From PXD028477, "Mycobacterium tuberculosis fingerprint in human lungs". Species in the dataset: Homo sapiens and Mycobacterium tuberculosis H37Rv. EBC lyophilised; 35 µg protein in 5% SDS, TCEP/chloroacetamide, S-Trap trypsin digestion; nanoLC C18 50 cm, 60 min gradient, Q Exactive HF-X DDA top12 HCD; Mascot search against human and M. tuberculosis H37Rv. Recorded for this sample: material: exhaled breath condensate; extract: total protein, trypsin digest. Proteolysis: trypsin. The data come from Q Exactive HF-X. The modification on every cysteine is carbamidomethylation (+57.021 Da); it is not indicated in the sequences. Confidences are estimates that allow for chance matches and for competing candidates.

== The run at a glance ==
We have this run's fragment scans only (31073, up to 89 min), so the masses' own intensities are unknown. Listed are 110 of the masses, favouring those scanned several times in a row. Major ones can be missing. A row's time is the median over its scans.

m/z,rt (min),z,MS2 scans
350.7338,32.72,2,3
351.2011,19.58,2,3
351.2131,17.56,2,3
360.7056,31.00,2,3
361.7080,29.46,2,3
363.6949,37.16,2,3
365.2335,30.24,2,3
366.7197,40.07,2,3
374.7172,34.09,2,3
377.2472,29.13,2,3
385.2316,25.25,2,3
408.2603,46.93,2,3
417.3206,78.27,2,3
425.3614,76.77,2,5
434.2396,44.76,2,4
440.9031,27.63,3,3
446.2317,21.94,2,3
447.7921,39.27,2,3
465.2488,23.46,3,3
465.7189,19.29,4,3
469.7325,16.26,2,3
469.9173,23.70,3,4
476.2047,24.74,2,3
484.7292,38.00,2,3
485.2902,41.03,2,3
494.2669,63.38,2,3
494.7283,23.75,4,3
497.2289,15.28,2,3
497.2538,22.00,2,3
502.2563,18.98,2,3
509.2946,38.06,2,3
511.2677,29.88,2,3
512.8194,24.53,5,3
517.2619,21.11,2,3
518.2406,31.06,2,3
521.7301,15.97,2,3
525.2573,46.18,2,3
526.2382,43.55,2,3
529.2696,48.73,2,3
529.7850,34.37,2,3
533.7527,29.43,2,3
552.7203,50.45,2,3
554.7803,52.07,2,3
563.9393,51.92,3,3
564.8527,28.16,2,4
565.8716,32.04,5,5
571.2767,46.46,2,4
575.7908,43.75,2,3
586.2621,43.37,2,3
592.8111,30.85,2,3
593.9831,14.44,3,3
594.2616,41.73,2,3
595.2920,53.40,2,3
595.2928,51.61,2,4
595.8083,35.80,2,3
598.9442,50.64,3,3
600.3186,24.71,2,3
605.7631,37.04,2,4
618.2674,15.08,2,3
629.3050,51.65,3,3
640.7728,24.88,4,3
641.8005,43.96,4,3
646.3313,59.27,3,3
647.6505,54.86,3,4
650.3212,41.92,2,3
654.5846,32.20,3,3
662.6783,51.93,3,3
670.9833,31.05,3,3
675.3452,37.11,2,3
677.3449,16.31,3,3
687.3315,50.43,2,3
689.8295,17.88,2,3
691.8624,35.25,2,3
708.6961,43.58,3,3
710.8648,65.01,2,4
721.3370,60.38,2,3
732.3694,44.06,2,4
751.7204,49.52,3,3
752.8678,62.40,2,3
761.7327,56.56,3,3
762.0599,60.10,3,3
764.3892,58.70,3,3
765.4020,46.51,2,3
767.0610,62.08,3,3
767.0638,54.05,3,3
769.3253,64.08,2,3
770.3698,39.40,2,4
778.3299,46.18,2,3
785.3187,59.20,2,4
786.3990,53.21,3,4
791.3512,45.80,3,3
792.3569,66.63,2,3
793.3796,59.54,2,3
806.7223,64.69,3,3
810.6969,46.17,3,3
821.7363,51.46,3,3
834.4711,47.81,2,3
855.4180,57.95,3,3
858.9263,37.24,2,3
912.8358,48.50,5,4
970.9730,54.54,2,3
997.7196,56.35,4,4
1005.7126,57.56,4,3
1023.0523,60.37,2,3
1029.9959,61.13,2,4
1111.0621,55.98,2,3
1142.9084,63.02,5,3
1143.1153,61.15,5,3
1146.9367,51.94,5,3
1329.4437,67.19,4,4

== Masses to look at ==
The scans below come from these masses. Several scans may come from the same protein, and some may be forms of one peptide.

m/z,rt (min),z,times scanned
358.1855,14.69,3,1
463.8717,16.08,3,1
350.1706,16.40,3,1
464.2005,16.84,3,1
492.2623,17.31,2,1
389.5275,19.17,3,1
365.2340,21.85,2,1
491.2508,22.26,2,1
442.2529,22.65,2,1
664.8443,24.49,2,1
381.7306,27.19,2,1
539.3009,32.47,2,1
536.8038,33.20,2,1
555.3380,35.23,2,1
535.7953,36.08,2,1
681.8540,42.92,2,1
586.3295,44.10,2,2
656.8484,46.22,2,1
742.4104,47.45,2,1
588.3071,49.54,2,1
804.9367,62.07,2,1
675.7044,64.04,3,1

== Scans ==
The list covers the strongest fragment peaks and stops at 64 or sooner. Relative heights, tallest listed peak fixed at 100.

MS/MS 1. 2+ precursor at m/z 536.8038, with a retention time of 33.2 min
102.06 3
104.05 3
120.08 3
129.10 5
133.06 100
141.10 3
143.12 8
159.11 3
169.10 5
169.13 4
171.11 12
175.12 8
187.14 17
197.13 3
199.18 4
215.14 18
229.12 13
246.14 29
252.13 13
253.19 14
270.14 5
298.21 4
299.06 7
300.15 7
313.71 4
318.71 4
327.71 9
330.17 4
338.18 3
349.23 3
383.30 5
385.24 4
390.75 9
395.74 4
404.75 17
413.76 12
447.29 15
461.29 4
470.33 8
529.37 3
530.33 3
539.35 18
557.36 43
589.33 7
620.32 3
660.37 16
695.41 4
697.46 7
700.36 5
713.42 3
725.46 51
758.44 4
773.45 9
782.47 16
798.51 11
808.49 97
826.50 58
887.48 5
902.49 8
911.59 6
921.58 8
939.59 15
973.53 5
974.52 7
Putative peptide: VAEIATELAR
How sure: 90%
Peak assignments: E immonium = 102.06; a2+ = 143.12; b2+ = 171.11; y1+ = 175.12; b3+ = 300.15; y5+ = 589.33; y6+ = 660.37; y7+ = 773.45; y8+ = 902.49; y9+ = 973.53

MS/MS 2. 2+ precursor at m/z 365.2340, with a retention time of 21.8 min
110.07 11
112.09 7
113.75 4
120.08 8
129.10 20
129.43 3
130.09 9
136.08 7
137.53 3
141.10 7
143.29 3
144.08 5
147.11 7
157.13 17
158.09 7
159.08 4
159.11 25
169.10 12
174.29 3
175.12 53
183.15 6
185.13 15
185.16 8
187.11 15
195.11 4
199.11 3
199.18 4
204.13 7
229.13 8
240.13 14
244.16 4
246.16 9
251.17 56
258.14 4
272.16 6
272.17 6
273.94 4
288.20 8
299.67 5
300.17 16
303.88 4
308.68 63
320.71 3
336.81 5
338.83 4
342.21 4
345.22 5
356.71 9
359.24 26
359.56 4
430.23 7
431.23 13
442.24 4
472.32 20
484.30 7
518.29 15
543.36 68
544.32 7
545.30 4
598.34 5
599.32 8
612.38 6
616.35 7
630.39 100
Putative peptide: VSAILAR
How sure: 99%
Peak assignments: R-NH3 immonium = 112.09; internal-AI-CO = 157.13; y1-NH3+ = 158.09; internal-SA = 159.08; a2+ = 159.11; b2-H2O+ = 169.10; y1+ = 175.12; internal-AI = 185.13; b2+ = 187.11; y2-NH3+ = 229.13; b3-H2O+ = 240.13; y2+ = 246.16; b3+ = 258.14; internal-SAI = 272.16; y3-NH3+ = 342.21; y3+ = 359.24; y4+ = 472.32; y5+ = 543.36; y6-H2O+ = 612.38; y6+ = 630.39

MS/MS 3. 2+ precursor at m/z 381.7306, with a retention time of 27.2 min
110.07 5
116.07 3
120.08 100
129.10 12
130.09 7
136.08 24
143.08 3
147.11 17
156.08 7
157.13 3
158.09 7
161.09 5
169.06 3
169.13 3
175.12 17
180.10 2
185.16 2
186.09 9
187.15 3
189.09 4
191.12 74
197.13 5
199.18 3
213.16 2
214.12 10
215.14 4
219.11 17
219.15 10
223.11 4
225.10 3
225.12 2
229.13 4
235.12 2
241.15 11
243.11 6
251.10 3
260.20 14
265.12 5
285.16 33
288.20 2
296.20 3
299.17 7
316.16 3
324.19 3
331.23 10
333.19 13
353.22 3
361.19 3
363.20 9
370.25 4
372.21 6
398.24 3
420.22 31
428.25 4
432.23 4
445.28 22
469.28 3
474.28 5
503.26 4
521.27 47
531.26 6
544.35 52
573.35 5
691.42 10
Putative peptide: AFVNALK
How sure: 99%
Peak assignments: F immonium = 120.08; y1-H2O+ = 129.10; y1-NH3+ = 130.09; y1+ = 147.11; internal-NA-CO = 158.09; internal-NA = 186.09; a2+ = 191.12; internal-VN = 214.12; b2+ = 219.11; y2+ = 260.20; internal-VNA = 285.16; internal-NAL = 299.17; y3+ = 331.23; internal-FVN = 361.19; internal-VNAL = 398.24; y4-NH3+ = 428.25; b4+ = 432.23; y4+ = 445.28; b5+ = 503.26; y5+ = 544.35; y6+ = 691.42

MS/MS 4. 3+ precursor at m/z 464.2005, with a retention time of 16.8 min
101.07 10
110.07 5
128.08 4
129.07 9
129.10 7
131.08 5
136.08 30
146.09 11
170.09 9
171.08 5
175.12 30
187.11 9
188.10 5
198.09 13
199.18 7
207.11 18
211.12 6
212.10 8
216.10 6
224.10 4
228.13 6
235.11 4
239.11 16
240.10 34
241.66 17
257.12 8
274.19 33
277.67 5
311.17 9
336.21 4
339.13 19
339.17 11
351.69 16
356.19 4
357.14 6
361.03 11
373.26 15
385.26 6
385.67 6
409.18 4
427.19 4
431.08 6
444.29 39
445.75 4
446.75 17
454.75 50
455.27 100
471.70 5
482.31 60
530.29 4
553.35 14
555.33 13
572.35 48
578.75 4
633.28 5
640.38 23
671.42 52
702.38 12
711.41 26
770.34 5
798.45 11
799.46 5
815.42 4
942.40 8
Putative peptide: AYDVGN[Deamidated]HEDDVR
How sure: 70%
Not ruled out: something unlisted (30%)
Peak assignments: H immonium = 110.07; Y immonium = 136.08; y1+ = 175.12; a2+ = 207.11; b2+ = 235.11; y2+ = 274.19; y6++ = 385.67; y8++ = 471.70; y10++ = 578.75; y5+ = 633.28; y6+ = 770.34; y8+ = 942.40

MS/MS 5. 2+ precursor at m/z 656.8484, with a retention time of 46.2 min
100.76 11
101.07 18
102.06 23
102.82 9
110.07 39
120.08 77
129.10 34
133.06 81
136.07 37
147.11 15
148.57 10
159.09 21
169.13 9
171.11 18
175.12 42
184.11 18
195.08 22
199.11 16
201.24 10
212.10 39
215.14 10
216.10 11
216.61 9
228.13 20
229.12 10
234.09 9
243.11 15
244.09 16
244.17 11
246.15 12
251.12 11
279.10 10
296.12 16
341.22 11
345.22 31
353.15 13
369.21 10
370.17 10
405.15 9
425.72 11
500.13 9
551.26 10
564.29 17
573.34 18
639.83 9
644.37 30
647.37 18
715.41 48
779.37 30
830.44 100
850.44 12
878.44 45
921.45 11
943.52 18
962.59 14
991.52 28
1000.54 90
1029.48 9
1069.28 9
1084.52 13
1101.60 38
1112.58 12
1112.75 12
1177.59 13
Putative peptide: NPTGIDAALDAVR
How sure: 99%
Peak assignments: y1+ = 175.12; a2+ = 184.11; b2-NH3+ = 195.08; b2+ = 212.10; b3-NH3+ = 296.12; y3+ = 345.22; b4-NH3+ = 353.15; internal-PTGI = 369.21; b4+ = 370.17; y5+ = 573.34; y6+ = 644.37; y7+ = 715.41; y8+ = 830.44; y9+ = 943.52; y10+ = 1000.54; y11+ = 1101.60

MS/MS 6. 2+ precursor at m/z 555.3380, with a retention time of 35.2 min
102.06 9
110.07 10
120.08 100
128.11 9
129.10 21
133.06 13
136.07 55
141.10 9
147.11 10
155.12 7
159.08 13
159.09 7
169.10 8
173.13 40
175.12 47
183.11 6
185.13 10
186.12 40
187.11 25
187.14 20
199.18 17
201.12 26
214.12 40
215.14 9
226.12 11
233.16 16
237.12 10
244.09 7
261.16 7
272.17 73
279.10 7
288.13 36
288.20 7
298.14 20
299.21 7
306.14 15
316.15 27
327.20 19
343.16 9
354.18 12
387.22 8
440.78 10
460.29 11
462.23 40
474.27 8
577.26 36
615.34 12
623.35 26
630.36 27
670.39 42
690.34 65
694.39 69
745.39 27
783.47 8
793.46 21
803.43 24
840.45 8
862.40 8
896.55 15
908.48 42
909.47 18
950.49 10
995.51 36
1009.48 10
Putative peptide: NVLLPANAVAK
How sure: 99%
Peak assignments: y1-H2O+ = 129.10; y1+ = 147.11; a2+ = 186.12; y2-NH3+ = 201.12; b2+ = 214.12; a3+ = 299.21; b3+ = 327.20; y7+ = 670.39; y8+ = 783.47; b8+ = 793.46; y9+ = 896.55

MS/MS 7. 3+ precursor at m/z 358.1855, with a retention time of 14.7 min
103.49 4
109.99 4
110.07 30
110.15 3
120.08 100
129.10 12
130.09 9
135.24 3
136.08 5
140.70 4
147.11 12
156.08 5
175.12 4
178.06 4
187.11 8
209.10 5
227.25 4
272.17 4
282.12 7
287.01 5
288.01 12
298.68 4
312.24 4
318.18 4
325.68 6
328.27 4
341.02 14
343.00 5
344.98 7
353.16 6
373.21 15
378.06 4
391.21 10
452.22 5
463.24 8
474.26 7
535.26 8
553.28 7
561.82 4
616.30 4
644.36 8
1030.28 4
Putative peptide: FSGHAVTPEK
How sure: 99%
Peak assignments: H immonium = 110.07; F immonium = 120.08; y1-H2O+ = 129.10; y1-NH3+ = 130.09; y1+ = 147.11; y3++ = 187.11; internal-HA = 209.10; internal-SGH = 282.12; internal-SGHA = 353.16; y3+ = 373.21; y7++ = 391.21; y9++ = 463.24; y4+ = 474.26; y6+ = 644.36

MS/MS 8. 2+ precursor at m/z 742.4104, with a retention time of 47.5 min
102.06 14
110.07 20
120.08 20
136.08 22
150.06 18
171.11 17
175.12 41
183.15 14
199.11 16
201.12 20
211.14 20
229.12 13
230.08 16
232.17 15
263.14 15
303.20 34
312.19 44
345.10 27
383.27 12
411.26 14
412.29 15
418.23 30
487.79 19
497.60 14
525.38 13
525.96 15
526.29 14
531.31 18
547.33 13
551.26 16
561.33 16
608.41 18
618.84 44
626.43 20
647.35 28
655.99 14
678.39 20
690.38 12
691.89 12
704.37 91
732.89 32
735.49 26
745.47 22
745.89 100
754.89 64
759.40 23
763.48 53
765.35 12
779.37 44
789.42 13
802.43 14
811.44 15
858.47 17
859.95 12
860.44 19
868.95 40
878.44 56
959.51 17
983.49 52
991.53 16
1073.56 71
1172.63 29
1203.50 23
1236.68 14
Putative peptide: TPLVNTVEIAGVDR
How sure: 99%
Peak assignments: E immonium = 102.06; a2+ = 171.11; y1+ = 175.12; b2+ = 199.11; b3+ = 312.19; a4+ = 383.27; b4+ = 411.26; y13++ = 691.89; y7+ = 759.40; y8+ = 858.47; y9+ = 959.51; y10+ = 1073.56; y11+ = 1172.63

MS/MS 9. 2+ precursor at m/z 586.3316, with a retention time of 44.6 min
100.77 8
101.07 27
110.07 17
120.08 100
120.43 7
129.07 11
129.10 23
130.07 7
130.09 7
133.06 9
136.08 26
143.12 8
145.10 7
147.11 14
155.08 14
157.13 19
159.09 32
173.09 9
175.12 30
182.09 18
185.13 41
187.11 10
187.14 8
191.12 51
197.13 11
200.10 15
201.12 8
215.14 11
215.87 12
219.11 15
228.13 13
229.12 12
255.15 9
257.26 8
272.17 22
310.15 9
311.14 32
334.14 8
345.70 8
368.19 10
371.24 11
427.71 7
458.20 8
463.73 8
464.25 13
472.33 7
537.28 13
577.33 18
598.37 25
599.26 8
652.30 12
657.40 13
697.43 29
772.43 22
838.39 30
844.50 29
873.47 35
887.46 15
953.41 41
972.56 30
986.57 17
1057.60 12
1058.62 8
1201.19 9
Putative peptide: QAQFVNLVPR
How sure: 99%
Peak assignments: a1+ = 101.07; F immonium = 120.08; y1+ = 175.12; b2-H2O+ = 182.09; b2+ = 200.10; y2-NH3+ = 255.15; y2+ = 272.17; b3-H2O+ = 310.15; b3-NH3+ = 311.14; y3+ = 371.24; b4-NH3+ = 458.20; precursor-H2O++ = 577.33; y5+ = 598.37; y6+ = 697.43; y7+ = 844.50; y8+ = 972.56
Likely co-fragmented peptide: AFDWDQAYR, charge 2, m/z 586.26; its peaks: b2+ = 219.11; b3+ = 334.14; y4+ = 537.28; y5+ = 652.30; y6+ = 838.39; y7+ = 953.41

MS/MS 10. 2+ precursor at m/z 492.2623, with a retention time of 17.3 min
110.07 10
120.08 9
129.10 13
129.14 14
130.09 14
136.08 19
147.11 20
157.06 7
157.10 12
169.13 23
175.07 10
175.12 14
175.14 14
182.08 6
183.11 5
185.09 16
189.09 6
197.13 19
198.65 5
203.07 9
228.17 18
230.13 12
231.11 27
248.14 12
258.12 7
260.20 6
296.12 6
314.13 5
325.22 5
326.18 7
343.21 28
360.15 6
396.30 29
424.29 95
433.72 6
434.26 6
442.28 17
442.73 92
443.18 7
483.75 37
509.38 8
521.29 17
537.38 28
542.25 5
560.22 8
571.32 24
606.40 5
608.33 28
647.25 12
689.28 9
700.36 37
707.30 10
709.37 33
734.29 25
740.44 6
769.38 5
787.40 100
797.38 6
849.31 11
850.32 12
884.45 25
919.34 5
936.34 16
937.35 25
Putative peptide: VPSEEVPAR
How sure: 99%
Peak assignments: a2+ = 169.13; y1+ = 175.12; b2+ = 197.13; internal-PSE-H2O = 296.12; internal-PSE = 314.13; y3-NH3+ = 326.18; y3+ = 343.21; y8-H2O++ = 433.72; y4+ = 442.28; y8++ = 442.73; internal-PSEE = 443.18; precursor-NH3++ = 483.75; b5+ = 542.25; y5+ = 571.32; y6+ = 700.36; y7-H2O+ = 769.38; y7+ = 787.40; y8+ = 884.45
Likely co-fragmented peptide: QFTSSSSIK, charge 2, m/z 492.75; its peaks: y1+ = 147.11; y2+ = 260.20; y4+ = 434.26; y5+ = 521.29; y6+ = 608.33; y7+ = 709.37

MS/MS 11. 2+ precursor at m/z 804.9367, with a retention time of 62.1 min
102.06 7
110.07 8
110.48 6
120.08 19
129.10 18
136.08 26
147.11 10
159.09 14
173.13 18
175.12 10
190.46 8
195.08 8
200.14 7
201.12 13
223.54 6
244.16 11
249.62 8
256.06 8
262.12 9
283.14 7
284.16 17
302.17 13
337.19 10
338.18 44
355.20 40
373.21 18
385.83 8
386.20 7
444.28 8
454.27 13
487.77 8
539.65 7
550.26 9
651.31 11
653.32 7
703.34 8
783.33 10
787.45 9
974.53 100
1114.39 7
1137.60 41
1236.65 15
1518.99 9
Putative peptide: SLTAVYPLLTPDYR
How sure: 99%
Peak assignments: Y immonium = 136.08; a2+ = 173.13; y1+ = 175.12; b2+ = 201.12; b3-H2O+ = 284.16; b3+ = 302.17; y2+ = 338.18; b4-H2O+ = 355.20; b4+ = 373.21; b5-H2O+ = 454.27; y8++ = 487.77; y4+ = 550.26; y5+ = 651.31; y8+ = 974.53; y9+ = 1137.60

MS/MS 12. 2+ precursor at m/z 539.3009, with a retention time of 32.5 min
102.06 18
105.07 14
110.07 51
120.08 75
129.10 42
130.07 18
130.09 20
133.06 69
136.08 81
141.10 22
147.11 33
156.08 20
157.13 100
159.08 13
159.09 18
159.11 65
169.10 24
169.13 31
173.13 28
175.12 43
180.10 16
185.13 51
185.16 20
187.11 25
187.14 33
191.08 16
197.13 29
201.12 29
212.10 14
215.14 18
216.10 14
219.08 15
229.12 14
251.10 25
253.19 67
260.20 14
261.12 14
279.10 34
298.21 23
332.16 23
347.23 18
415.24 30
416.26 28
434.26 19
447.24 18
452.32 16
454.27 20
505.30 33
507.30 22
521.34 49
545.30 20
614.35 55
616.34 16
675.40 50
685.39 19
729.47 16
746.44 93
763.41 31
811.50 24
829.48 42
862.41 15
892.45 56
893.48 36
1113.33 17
Putative peptide: ALM[Oxidation]AGLASSLK
How sure: 99%
Peak assignments: y1-H2O+ = 129.10; y1-NH3+ = 130.09; y1+ = 147.11; a2+ = 157.13; b2+ = 185.13; y2+ = 260.20; b3+ = 332.16; y3+ = 347.23; y9-CH4SO++ = 415.24; y4+ = 434.26; y9++ = 447.24; y5+ = 505.30; precursor-CH4SO++ = 507.30; y7+ = 675.40; y8+ = 746.44; y9-CH4SO+ = 829.48; y9+ = 893.48
Likely co-fragmented peptide: SVEFAEQIR, charge 2, m/z 539.78; its peaks: y1+ = 175.12; b2+ = 187.11; y3+ = 416.26; y4+ = 545.30; y5+ = 616.34; y6+ = 763.41; y7+ = 892.45

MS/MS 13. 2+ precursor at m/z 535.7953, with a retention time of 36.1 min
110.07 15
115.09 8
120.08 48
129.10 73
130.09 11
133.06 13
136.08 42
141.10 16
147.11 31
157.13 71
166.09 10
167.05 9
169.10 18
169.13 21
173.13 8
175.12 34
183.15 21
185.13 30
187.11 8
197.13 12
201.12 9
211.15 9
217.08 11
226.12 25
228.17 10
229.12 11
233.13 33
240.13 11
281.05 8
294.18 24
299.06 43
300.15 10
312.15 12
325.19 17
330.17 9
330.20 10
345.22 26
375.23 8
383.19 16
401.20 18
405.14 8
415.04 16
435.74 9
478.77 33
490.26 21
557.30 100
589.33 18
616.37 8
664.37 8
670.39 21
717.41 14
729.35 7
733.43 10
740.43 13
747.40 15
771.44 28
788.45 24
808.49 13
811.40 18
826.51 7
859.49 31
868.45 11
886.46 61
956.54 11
Putative peptide: ALDTLPDAVR
How sure: 99%
Peak assignments: a2+ = 157.13; y1+ = 175.12; b2+ = 185.13; b3+ = 300.15; internal-LDT-H2O = 312.15; internal-LDT = 330.17; y3+ = 345.22; b4-H2O+ = 383.19; b4+ = 401.20; y5+ = 557.30; y6+ = 670.39; y7+ = 771.44; y8-H2O+ = 868.45; y8+ = 886.46
Likely co-fragmented peptide: LPAATIDQLK, charge 2, m/z 535.32; its peaks: y1+ = 147.11; b2+ = 211.15; y5+ = 616.37; y6+ = 717.41; y7+ = 788.45; y8+ = 859.49; y9+ = 956.54

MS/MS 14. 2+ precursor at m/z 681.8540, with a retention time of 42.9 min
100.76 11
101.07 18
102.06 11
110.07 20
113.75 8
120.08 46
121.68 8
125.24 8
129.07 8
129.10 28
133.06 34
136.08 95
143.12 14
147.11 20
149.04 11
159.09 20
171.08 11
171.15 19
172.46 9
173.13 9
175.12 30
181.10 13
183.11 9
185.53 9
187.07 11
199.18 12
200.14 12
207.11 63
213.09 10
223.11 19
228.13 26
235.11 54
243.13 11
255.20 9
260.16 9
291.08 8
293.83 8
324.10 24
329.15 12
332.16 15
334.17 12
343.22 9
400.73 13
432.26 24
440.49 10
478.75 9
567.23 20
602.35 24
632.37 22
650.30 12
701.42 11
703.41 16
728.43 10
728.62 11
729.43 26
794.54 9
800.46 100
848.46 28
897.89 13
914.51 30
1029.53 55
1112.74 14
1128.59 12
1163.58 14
Putative peptide: SFVDNPASIAVSR
How sure: 99%
Peak assignments: F immonium = 120.08; y1+ = 175.12; a2+ = 207.11; b2+ = 235.11; internal-VDN = 329.15; b3+ = 334.17; y8++ = 400.73; y4+ = 432.26; y6+ = 632.37; y7+ = 703.41; y8+ = 800.46; y9+ = 914.51; y10+ = 1029.53; y11+ = 1128.59

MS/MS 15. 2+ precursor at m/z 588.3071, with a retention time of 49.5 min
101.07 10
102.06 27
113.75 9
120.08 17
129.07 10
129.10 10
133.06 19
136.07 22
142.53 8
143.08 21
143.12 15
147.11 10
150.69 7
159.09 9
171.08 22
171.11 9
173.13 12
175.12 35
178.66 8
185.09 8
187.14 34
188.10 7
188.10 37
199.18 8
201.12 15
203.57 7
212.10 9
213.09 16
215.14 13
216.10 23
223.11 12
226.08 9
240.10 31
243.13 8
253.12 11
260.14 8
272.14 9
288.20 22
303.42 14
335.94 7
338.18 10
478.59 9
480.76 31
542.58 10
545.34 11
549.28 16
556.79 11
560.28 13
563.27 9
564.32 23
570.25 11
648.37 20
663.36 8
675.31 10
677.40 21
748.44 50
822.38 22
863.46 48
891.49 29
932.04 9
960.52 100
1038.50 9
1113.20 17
Putative peptide: NTPDALEFIR
How sure: 99%
Peak assignments: E immonium = 102.06; F immonium = 120.08; y1+ = 175.12; a2+ = 188.10; b2+ = 216.10; y2+ = 288.20; y8++ = 480.76; y4+ = 564.32; y5+ = 677.40; y6+ = 748.44; y7+ = 863.46; y8+ = 960.52

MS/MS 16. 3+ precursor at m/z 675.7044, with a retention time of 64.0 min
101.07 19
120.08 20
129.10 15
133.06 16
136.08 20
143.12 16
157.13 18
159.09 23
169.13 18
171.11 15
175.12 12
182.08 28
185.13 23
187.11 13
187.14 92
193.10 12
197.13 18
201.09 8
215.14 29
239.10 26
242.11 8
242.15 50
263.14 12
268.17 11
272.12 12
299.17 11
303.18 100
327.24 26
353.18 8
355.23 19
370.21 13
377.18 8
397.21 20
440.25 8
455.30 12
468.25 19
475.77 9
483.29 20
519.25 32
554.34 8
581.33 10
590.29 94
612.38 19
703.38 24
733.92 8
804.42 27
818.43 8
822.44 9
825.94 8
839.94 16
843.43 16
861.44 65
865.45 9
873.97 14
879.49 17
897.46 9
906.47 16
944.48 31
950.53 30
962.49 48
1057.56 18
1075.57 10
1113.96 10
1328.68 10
Putative peptide: LAGLQPVAEALTGTIATDQR
How sure: 99%
Peak assignments: Q immonium = 101.07; internal-GL-CO = 143.12; a2+ = 157.13; internal-PV-CO = 169.13; internal-GL = 171.11; y1+ = 175.12; b2+ = 185.13; internal-LT-CO = 187.14; internal-PV = 197.13; internal-AE = 201.09; internal-LT = 215.14; b3+ = 242.15; internal-PVA = 268.17; internal-AEA = 272.12; internal-GLQ = 299.17; y2+ = 303.18; a4+ = 327.24; b4+ = 355.23; internal-AGLQ = 370.21; internal-PVAE = 397.21; a5+ = 455.30; internal-PVAEA = 468.25; b5+ = 483.29; y4+ = 519.25; internal-PVAEAL = 581.33; y5+ = 590.29; y6+ = 703.38; y7+ = 804.42; y8-H2O+ = 843.43; y8+ = 861.44; b9+ = 879.49; y9-H2O+ = 944.48; b10+ = 950.53; y9+ = 962.49; y10-H2O+ = 1057.56; y10+ = 1075.57; y13-H2O+ = 1328.68

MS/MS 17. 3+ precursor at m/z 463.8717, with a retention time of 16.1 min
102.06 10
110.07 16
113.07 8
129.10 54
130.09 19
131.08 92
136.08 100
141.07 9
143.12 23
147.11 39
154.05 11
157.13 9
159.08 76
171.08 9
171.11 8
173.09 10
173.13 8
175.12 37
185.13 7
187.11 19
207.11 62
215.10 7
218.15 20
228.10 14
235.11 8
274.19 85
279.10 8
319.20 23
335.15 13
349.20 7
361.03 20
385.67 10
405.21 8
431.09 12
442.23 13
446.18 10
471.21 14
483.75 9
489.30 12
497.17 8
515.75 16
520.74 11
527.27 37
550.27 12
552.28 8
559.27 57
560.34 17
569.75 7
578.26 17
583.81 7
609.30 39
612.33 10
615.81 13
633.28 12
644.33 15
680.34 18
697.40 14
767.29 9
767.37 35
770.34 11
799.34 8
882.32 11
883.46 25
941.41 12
Putative peptide: AYDVGNHEDDVR
How sure: 99%
Peak assignments: E immonium = 102.06; H immonium = 110.07; Y immonium = 136.08; y1+ = 175.12; a2+ = 207.11; b2+ = 235.11; y2+ = 274.19; y6++ = 385.67; y8++ = 471.21; internal-HEDD = 497.17; y9++ = 520.74; y10-NH3++ = 569.75; y10++ = 578.26; y5+ = 633.28; y6+ = 770.34; y8+ = 941.41
Likely co-fragmented peptide: TGLSM[Oxidation]GEHAAVTAK, charge 3, m/z 463.57; its peaks: y1+ = 147.11; b2+ = 159.08; y2+ = 218.15; y3+ = 319.20; y5+ = 489.30; y6+ = 560.34; y7+ = 697.40; y9+ = 883.46

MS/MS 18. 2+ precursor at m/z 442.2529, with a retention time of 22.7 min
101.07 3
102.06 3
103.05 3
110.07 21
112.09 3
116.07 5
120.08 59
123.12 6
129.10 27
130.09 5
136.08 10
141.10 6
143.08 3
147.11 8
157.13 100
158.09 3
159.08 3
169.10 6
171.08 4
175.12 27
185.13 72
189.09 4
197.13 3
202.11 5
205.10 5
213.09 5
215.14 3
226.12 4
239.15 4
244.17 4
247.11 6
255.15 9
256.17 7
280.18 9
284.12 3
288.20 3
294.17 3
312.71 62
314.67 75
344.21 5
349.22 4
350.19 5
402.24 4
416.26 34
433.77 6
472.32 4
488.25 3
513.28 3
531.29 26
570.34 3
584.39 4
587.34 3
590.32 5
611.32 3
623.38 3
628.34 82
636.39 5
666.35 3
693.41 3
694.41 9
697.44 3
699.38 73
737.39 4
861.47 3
Putative peptide: AIAPDLQR
How sure: 99%
Peak assignments: Q immonium = 101.07; R-NH3 immonium = 112.09; internal-AP-CO = 141.10; a2+ = 157.13; y1-NH3+ = 158.09; internal-AP = 169.10; y1+ = 175.12; b2+ = 185.13; internal-PD = 213.09; b3+ = 256.17; internal-APD = 284.12; y5++ = 314.67; y6++ = 350.19; y3+ = 416.26; y4-H2O+ = 513.28; y4+ = 531.29; y5-NH3+ = 611.32; y5+ = 628.34; y6+ = 699.38

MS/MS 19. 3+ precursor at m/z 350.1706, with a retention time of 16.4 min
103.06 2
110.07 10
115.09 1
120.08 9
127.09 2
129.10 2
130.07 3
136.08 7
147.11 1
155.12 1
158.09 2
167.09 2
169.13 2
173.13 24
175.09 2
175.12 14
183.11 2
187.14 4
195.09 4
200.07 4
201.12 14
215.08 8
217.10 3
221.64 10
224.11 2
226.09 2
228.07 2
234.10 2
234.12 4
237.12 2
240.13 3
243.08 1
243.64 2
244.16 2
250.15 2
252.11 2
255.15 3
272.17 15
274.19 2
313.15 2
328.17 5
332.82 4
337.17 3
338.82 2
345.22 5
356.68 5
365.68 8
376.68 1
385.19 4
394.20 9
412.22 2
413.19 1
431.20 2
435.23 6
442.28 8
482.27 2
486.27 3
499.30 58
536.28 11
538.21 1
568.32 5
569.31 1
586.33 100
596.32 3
Putative peptide: NFGGHTYPR
How sure: 99%
Peak assignments: H immonium = 110.07; F immonium = 120.08; Y immonium = 136.08; y1-NH3+ = 158.09; y1+ = 175.12; a2+ = 234.12; internal-GGH = 252.11; y2-NH3+ = 255.15; y2+ = 272.17; y5-H2O++ = 328.17; y5++ = 337.17; y6-H2O++ = 356.68; y6++ = 365.68; y7-H2O++ = 385.19; y7++ = 394.20; y3+ = 435.23; y4+ = 536.28

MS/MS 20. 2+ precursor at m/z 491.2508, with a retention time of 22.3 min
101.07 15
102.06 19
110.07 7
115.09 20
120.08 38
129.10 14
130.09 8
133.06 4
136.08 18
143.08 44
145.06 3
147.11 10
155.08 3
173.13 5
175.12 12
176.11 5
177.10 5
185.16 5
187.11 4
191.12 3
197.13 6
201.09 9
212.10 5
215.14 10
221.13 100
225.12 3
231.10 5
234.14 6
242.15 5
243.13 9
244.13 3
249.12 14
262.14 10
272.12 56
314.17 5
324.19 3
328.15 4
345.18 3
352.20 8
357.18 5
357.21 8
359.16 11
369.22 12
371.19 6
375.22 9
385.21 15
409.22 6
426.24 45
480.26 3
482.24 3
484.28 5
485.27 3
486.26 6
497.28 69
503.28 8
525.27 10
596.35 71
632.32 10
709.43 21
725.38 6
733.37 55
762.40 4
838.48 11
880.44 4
Putative peptide: TFTEQLDK
How sure: 90%
Peak assignments: Q immonium = 101.07; E immonium = 102.06; F immonium = 120.08; y1-H2O+ = 129.10; y1-NH3+ = 130.09; y1+ = 147.11; a2+ = 221.13; y2-H2O+ = 244.13; b2+ = 249.12; y2+ = 262.14; internal-QLD = 357.18; y3-H2O+ = 357.21; internal-TEQ = 359.16; internal-EQL = 371.19; y3+ = 375.22; precursor-H2O++ = 482.24; y4-H2O+ = 485.27; y4-NH3+ = 486.26; y4+ = 503.28; y5+ = 632.32; y6+ = 733.37; y7+ = 880.44

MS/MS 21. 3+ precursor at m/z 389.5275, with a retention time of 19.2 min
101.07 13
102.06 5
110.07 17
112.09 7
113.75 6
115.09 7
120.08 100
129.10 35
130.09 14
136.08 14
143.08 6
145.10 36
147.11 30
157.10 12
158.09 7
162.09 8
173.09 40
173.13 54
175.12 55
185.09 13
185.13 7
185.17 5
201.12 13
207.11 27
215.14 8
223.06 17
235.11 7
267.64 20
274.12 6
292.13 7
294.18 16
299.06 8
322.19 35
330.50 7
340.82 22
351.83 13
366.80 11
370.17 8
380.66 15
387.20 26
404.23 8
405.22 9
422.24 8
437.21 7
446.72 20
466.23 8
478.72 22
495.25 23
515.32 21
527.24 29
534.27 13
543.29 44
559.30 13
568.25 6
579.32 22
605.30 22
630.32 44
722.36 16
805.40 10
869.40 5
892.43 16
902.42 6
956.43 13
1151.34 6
Putative peptide: LPSM[Oxidation]YHQFK
How sure: 99%
Peak assignments: Q immonium = 101.07; H immonium = 110.07; F immonium = 120.08; y1-H2O+ = 129.10; y1-NH3+ = 130.09; Y immonium = 136.08; y1+ = 147.11; y2+ = 294.18; y8+++ = 351.83; y3-H2O+ = 404.23; y3-NH3+ = 405.22; y3+ = 422.24; y7-CH4SO++ = 446.72; y7++ = 478.72; y8-CH4SO++ = 495.25; y8++ = 527.24; y4+ = 559.30; y5+ = 722.36; y6-CH4SO+ = 805.40; y6+ = 869.40; y7-CH4SO+ = 892.43; y7+ = 956.43

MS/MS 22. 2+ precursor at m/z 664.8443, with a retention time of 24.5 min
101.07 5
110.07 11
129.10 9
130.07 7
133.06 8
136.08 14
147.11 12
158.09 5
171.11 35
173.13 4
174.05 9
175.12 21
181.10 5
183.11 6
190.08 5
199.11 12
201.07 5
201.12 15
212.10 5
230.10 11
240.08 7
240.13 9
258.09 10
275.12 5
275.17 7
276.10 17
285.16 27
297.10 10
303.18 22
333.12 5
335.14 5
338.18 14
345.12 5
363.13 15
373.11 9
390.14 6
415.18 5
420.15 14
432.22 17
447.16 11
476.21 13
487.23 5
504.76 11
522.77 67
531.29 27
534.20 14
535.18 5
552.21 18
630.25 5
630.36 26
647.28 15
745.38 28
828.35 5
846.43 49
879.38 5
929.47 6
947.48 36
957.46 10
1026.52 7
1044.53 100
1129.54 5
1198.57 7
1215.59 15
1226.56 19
Putative peptide: IGNPTTDVVEQR
How sure: 99%
Peak assignments: Q immonium = 101.07; y1-NH3+ = 158.09; b2+ = 171.11; y1+ = 175.12; internal-PT-H2O = 181.10; internal-PT = 199.11; internal-NP = 212.10; b3+ = 285.16; y2+ = 303.18; internal-PTTD = 415.18; y3+ = 432.22; y9++ = 522.77; y4+ = 531.29; y5+ = 630.36; y6+ = 745.38; y7+ = 846.43; y8-H2O+ = 929.47; y8+ = 947.48; b10+ = 1026.52; y9+ = 1044.53; y11-NH3+ = 1198.57; y11+ = 1215.59

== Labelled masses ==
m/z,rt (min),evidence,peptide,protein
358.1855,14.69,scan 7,FSGHAVTPEK,Probable short chain alcohol dehydrogenase/reductase (I6YB11)
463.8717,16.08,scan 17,AYDVGNHEDDVR,alaS
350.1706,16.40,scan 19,NFGGHTYPR,Probable succinate dehydrogenase [iron-sulfur subunit] (Succinic dehydrogenase) (O53670)
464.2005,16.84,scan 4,AYDVGN[Deamidated]HEDDVR (uncertain),"alaS, if the peptide is right"
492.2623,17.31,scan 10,VPSEEVPAR,alaS
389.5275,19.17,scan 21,LPSM[Oxidation]YHQFK,Probable succinate dehydrogenase [iron-sulfur subunit] (Succinic dehydrogenase) (O53670)
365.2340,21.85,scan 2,VSAILAR,lprN (or a close relative)
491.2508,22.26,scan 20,TFTEQLDK,alaS
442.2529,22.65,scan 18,AIAPDLQR,mmpL3
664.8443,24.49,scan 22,IGNPTTDVVEQR,metC
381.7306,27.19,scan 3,AFVNALK,metC
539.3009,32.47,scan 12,ALM[Oxidation]AGLASSLK,alaS
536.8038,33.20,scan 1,VAEIATELAR,echA2
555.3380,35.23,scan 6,NVLLPANAVAK,lprN
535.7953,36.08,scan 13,ALDTLPDAVR,lprN
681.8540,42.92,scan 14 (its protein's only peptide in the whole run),SFVDNPASIAVSR,Rv0802c (rests on one peptide)
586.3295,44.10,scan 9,QAQFVNLVPR,lprN
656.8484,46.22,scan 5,NPTGIDAALDAVR,alaS
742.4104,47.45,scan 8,TPLVNTVEIAGVDR,Probable short chain alcohol dehydrogenase/reductase (I6YB11)
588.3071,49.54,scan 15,NTPDALEFIR,echA2
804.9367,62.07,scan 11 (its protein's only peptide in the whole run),SLTAVYPLLTPDYR,Conserved hypothetical Mce associated protein (I6YGA5) (rests on one peptide)
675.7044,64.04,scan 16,LAGLQPVAEALTGTIATDQR,mmpL3

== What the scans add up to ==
- Scans 1 and 15: 2 peptides of Enoyl-CoA hydratase EchA2 (Enoyl hydrase) (Unsaturated acyl-CoA hydratase) (Crotonase) (echA2, O07179, Mycobacterium tuberculosis). These scans cover residues 206-215 and 253-262 of its 304 residues.
- Scans 2, 6, 9 and 13: 4 peptides of Lipoprotein LprN (lprN, I6Y3P1, Mycobacterium tuberculosis). These scans cover residues 94-104, 181-190, 215-221 and 229-238 of its 384 residues. 1 of the peptides could also come from a close relative.
- Scans 3 and 22: 2 peptides of Probable O-acetylhomoserine sulfhydrylase MetC (Homocysteine synthase) (O-acetylhomoserine (Thiol)-lyase) (OAH sulfhydrylase) (O-acetyl-L-homoserine sulfhydrylase) (metC, O53390, Mycobacterium tuberculosis). These scans cover residues 70-81 and 366-372 of its 449 residues.
- Scans 5, 10, 12, 17 and 20: 5 peptides of Alanine--tRNA ligase (alaS, P9WFW7, Mycobacterium tuberculosis). These scans cover residues 267-278, 648-655, 733-752 and 882-894 of its 904 residues. Scan 4 may belong here too.
- Scans 7 and 8: 2 peptides of Probable short chain alcohol dehydrogenase/reductase (Rv3057c, I6YB11, Mycobacterium tuberculosis). These scans cover residues 198-211 and 223-232 of its 287 residues.
- Scans 16 and 18: 2 peptides of Trehalose monomycolate exporter MmpL3 (mmpL3, P9WJV5, Mycobacterium tuberculosis). These scans cover residues 148-155 and 163-182 of its 944 residues.
- Scans 19 and 21: 2 peptides of Probable succinate dehydrogenase [iron-sulfur subunit] (Succinic dehydrogenase) (Rv0248c, O53670, Mycobacterium tuberculosis). These scans cover residues 120-128 and 361-369 of its 646 residues.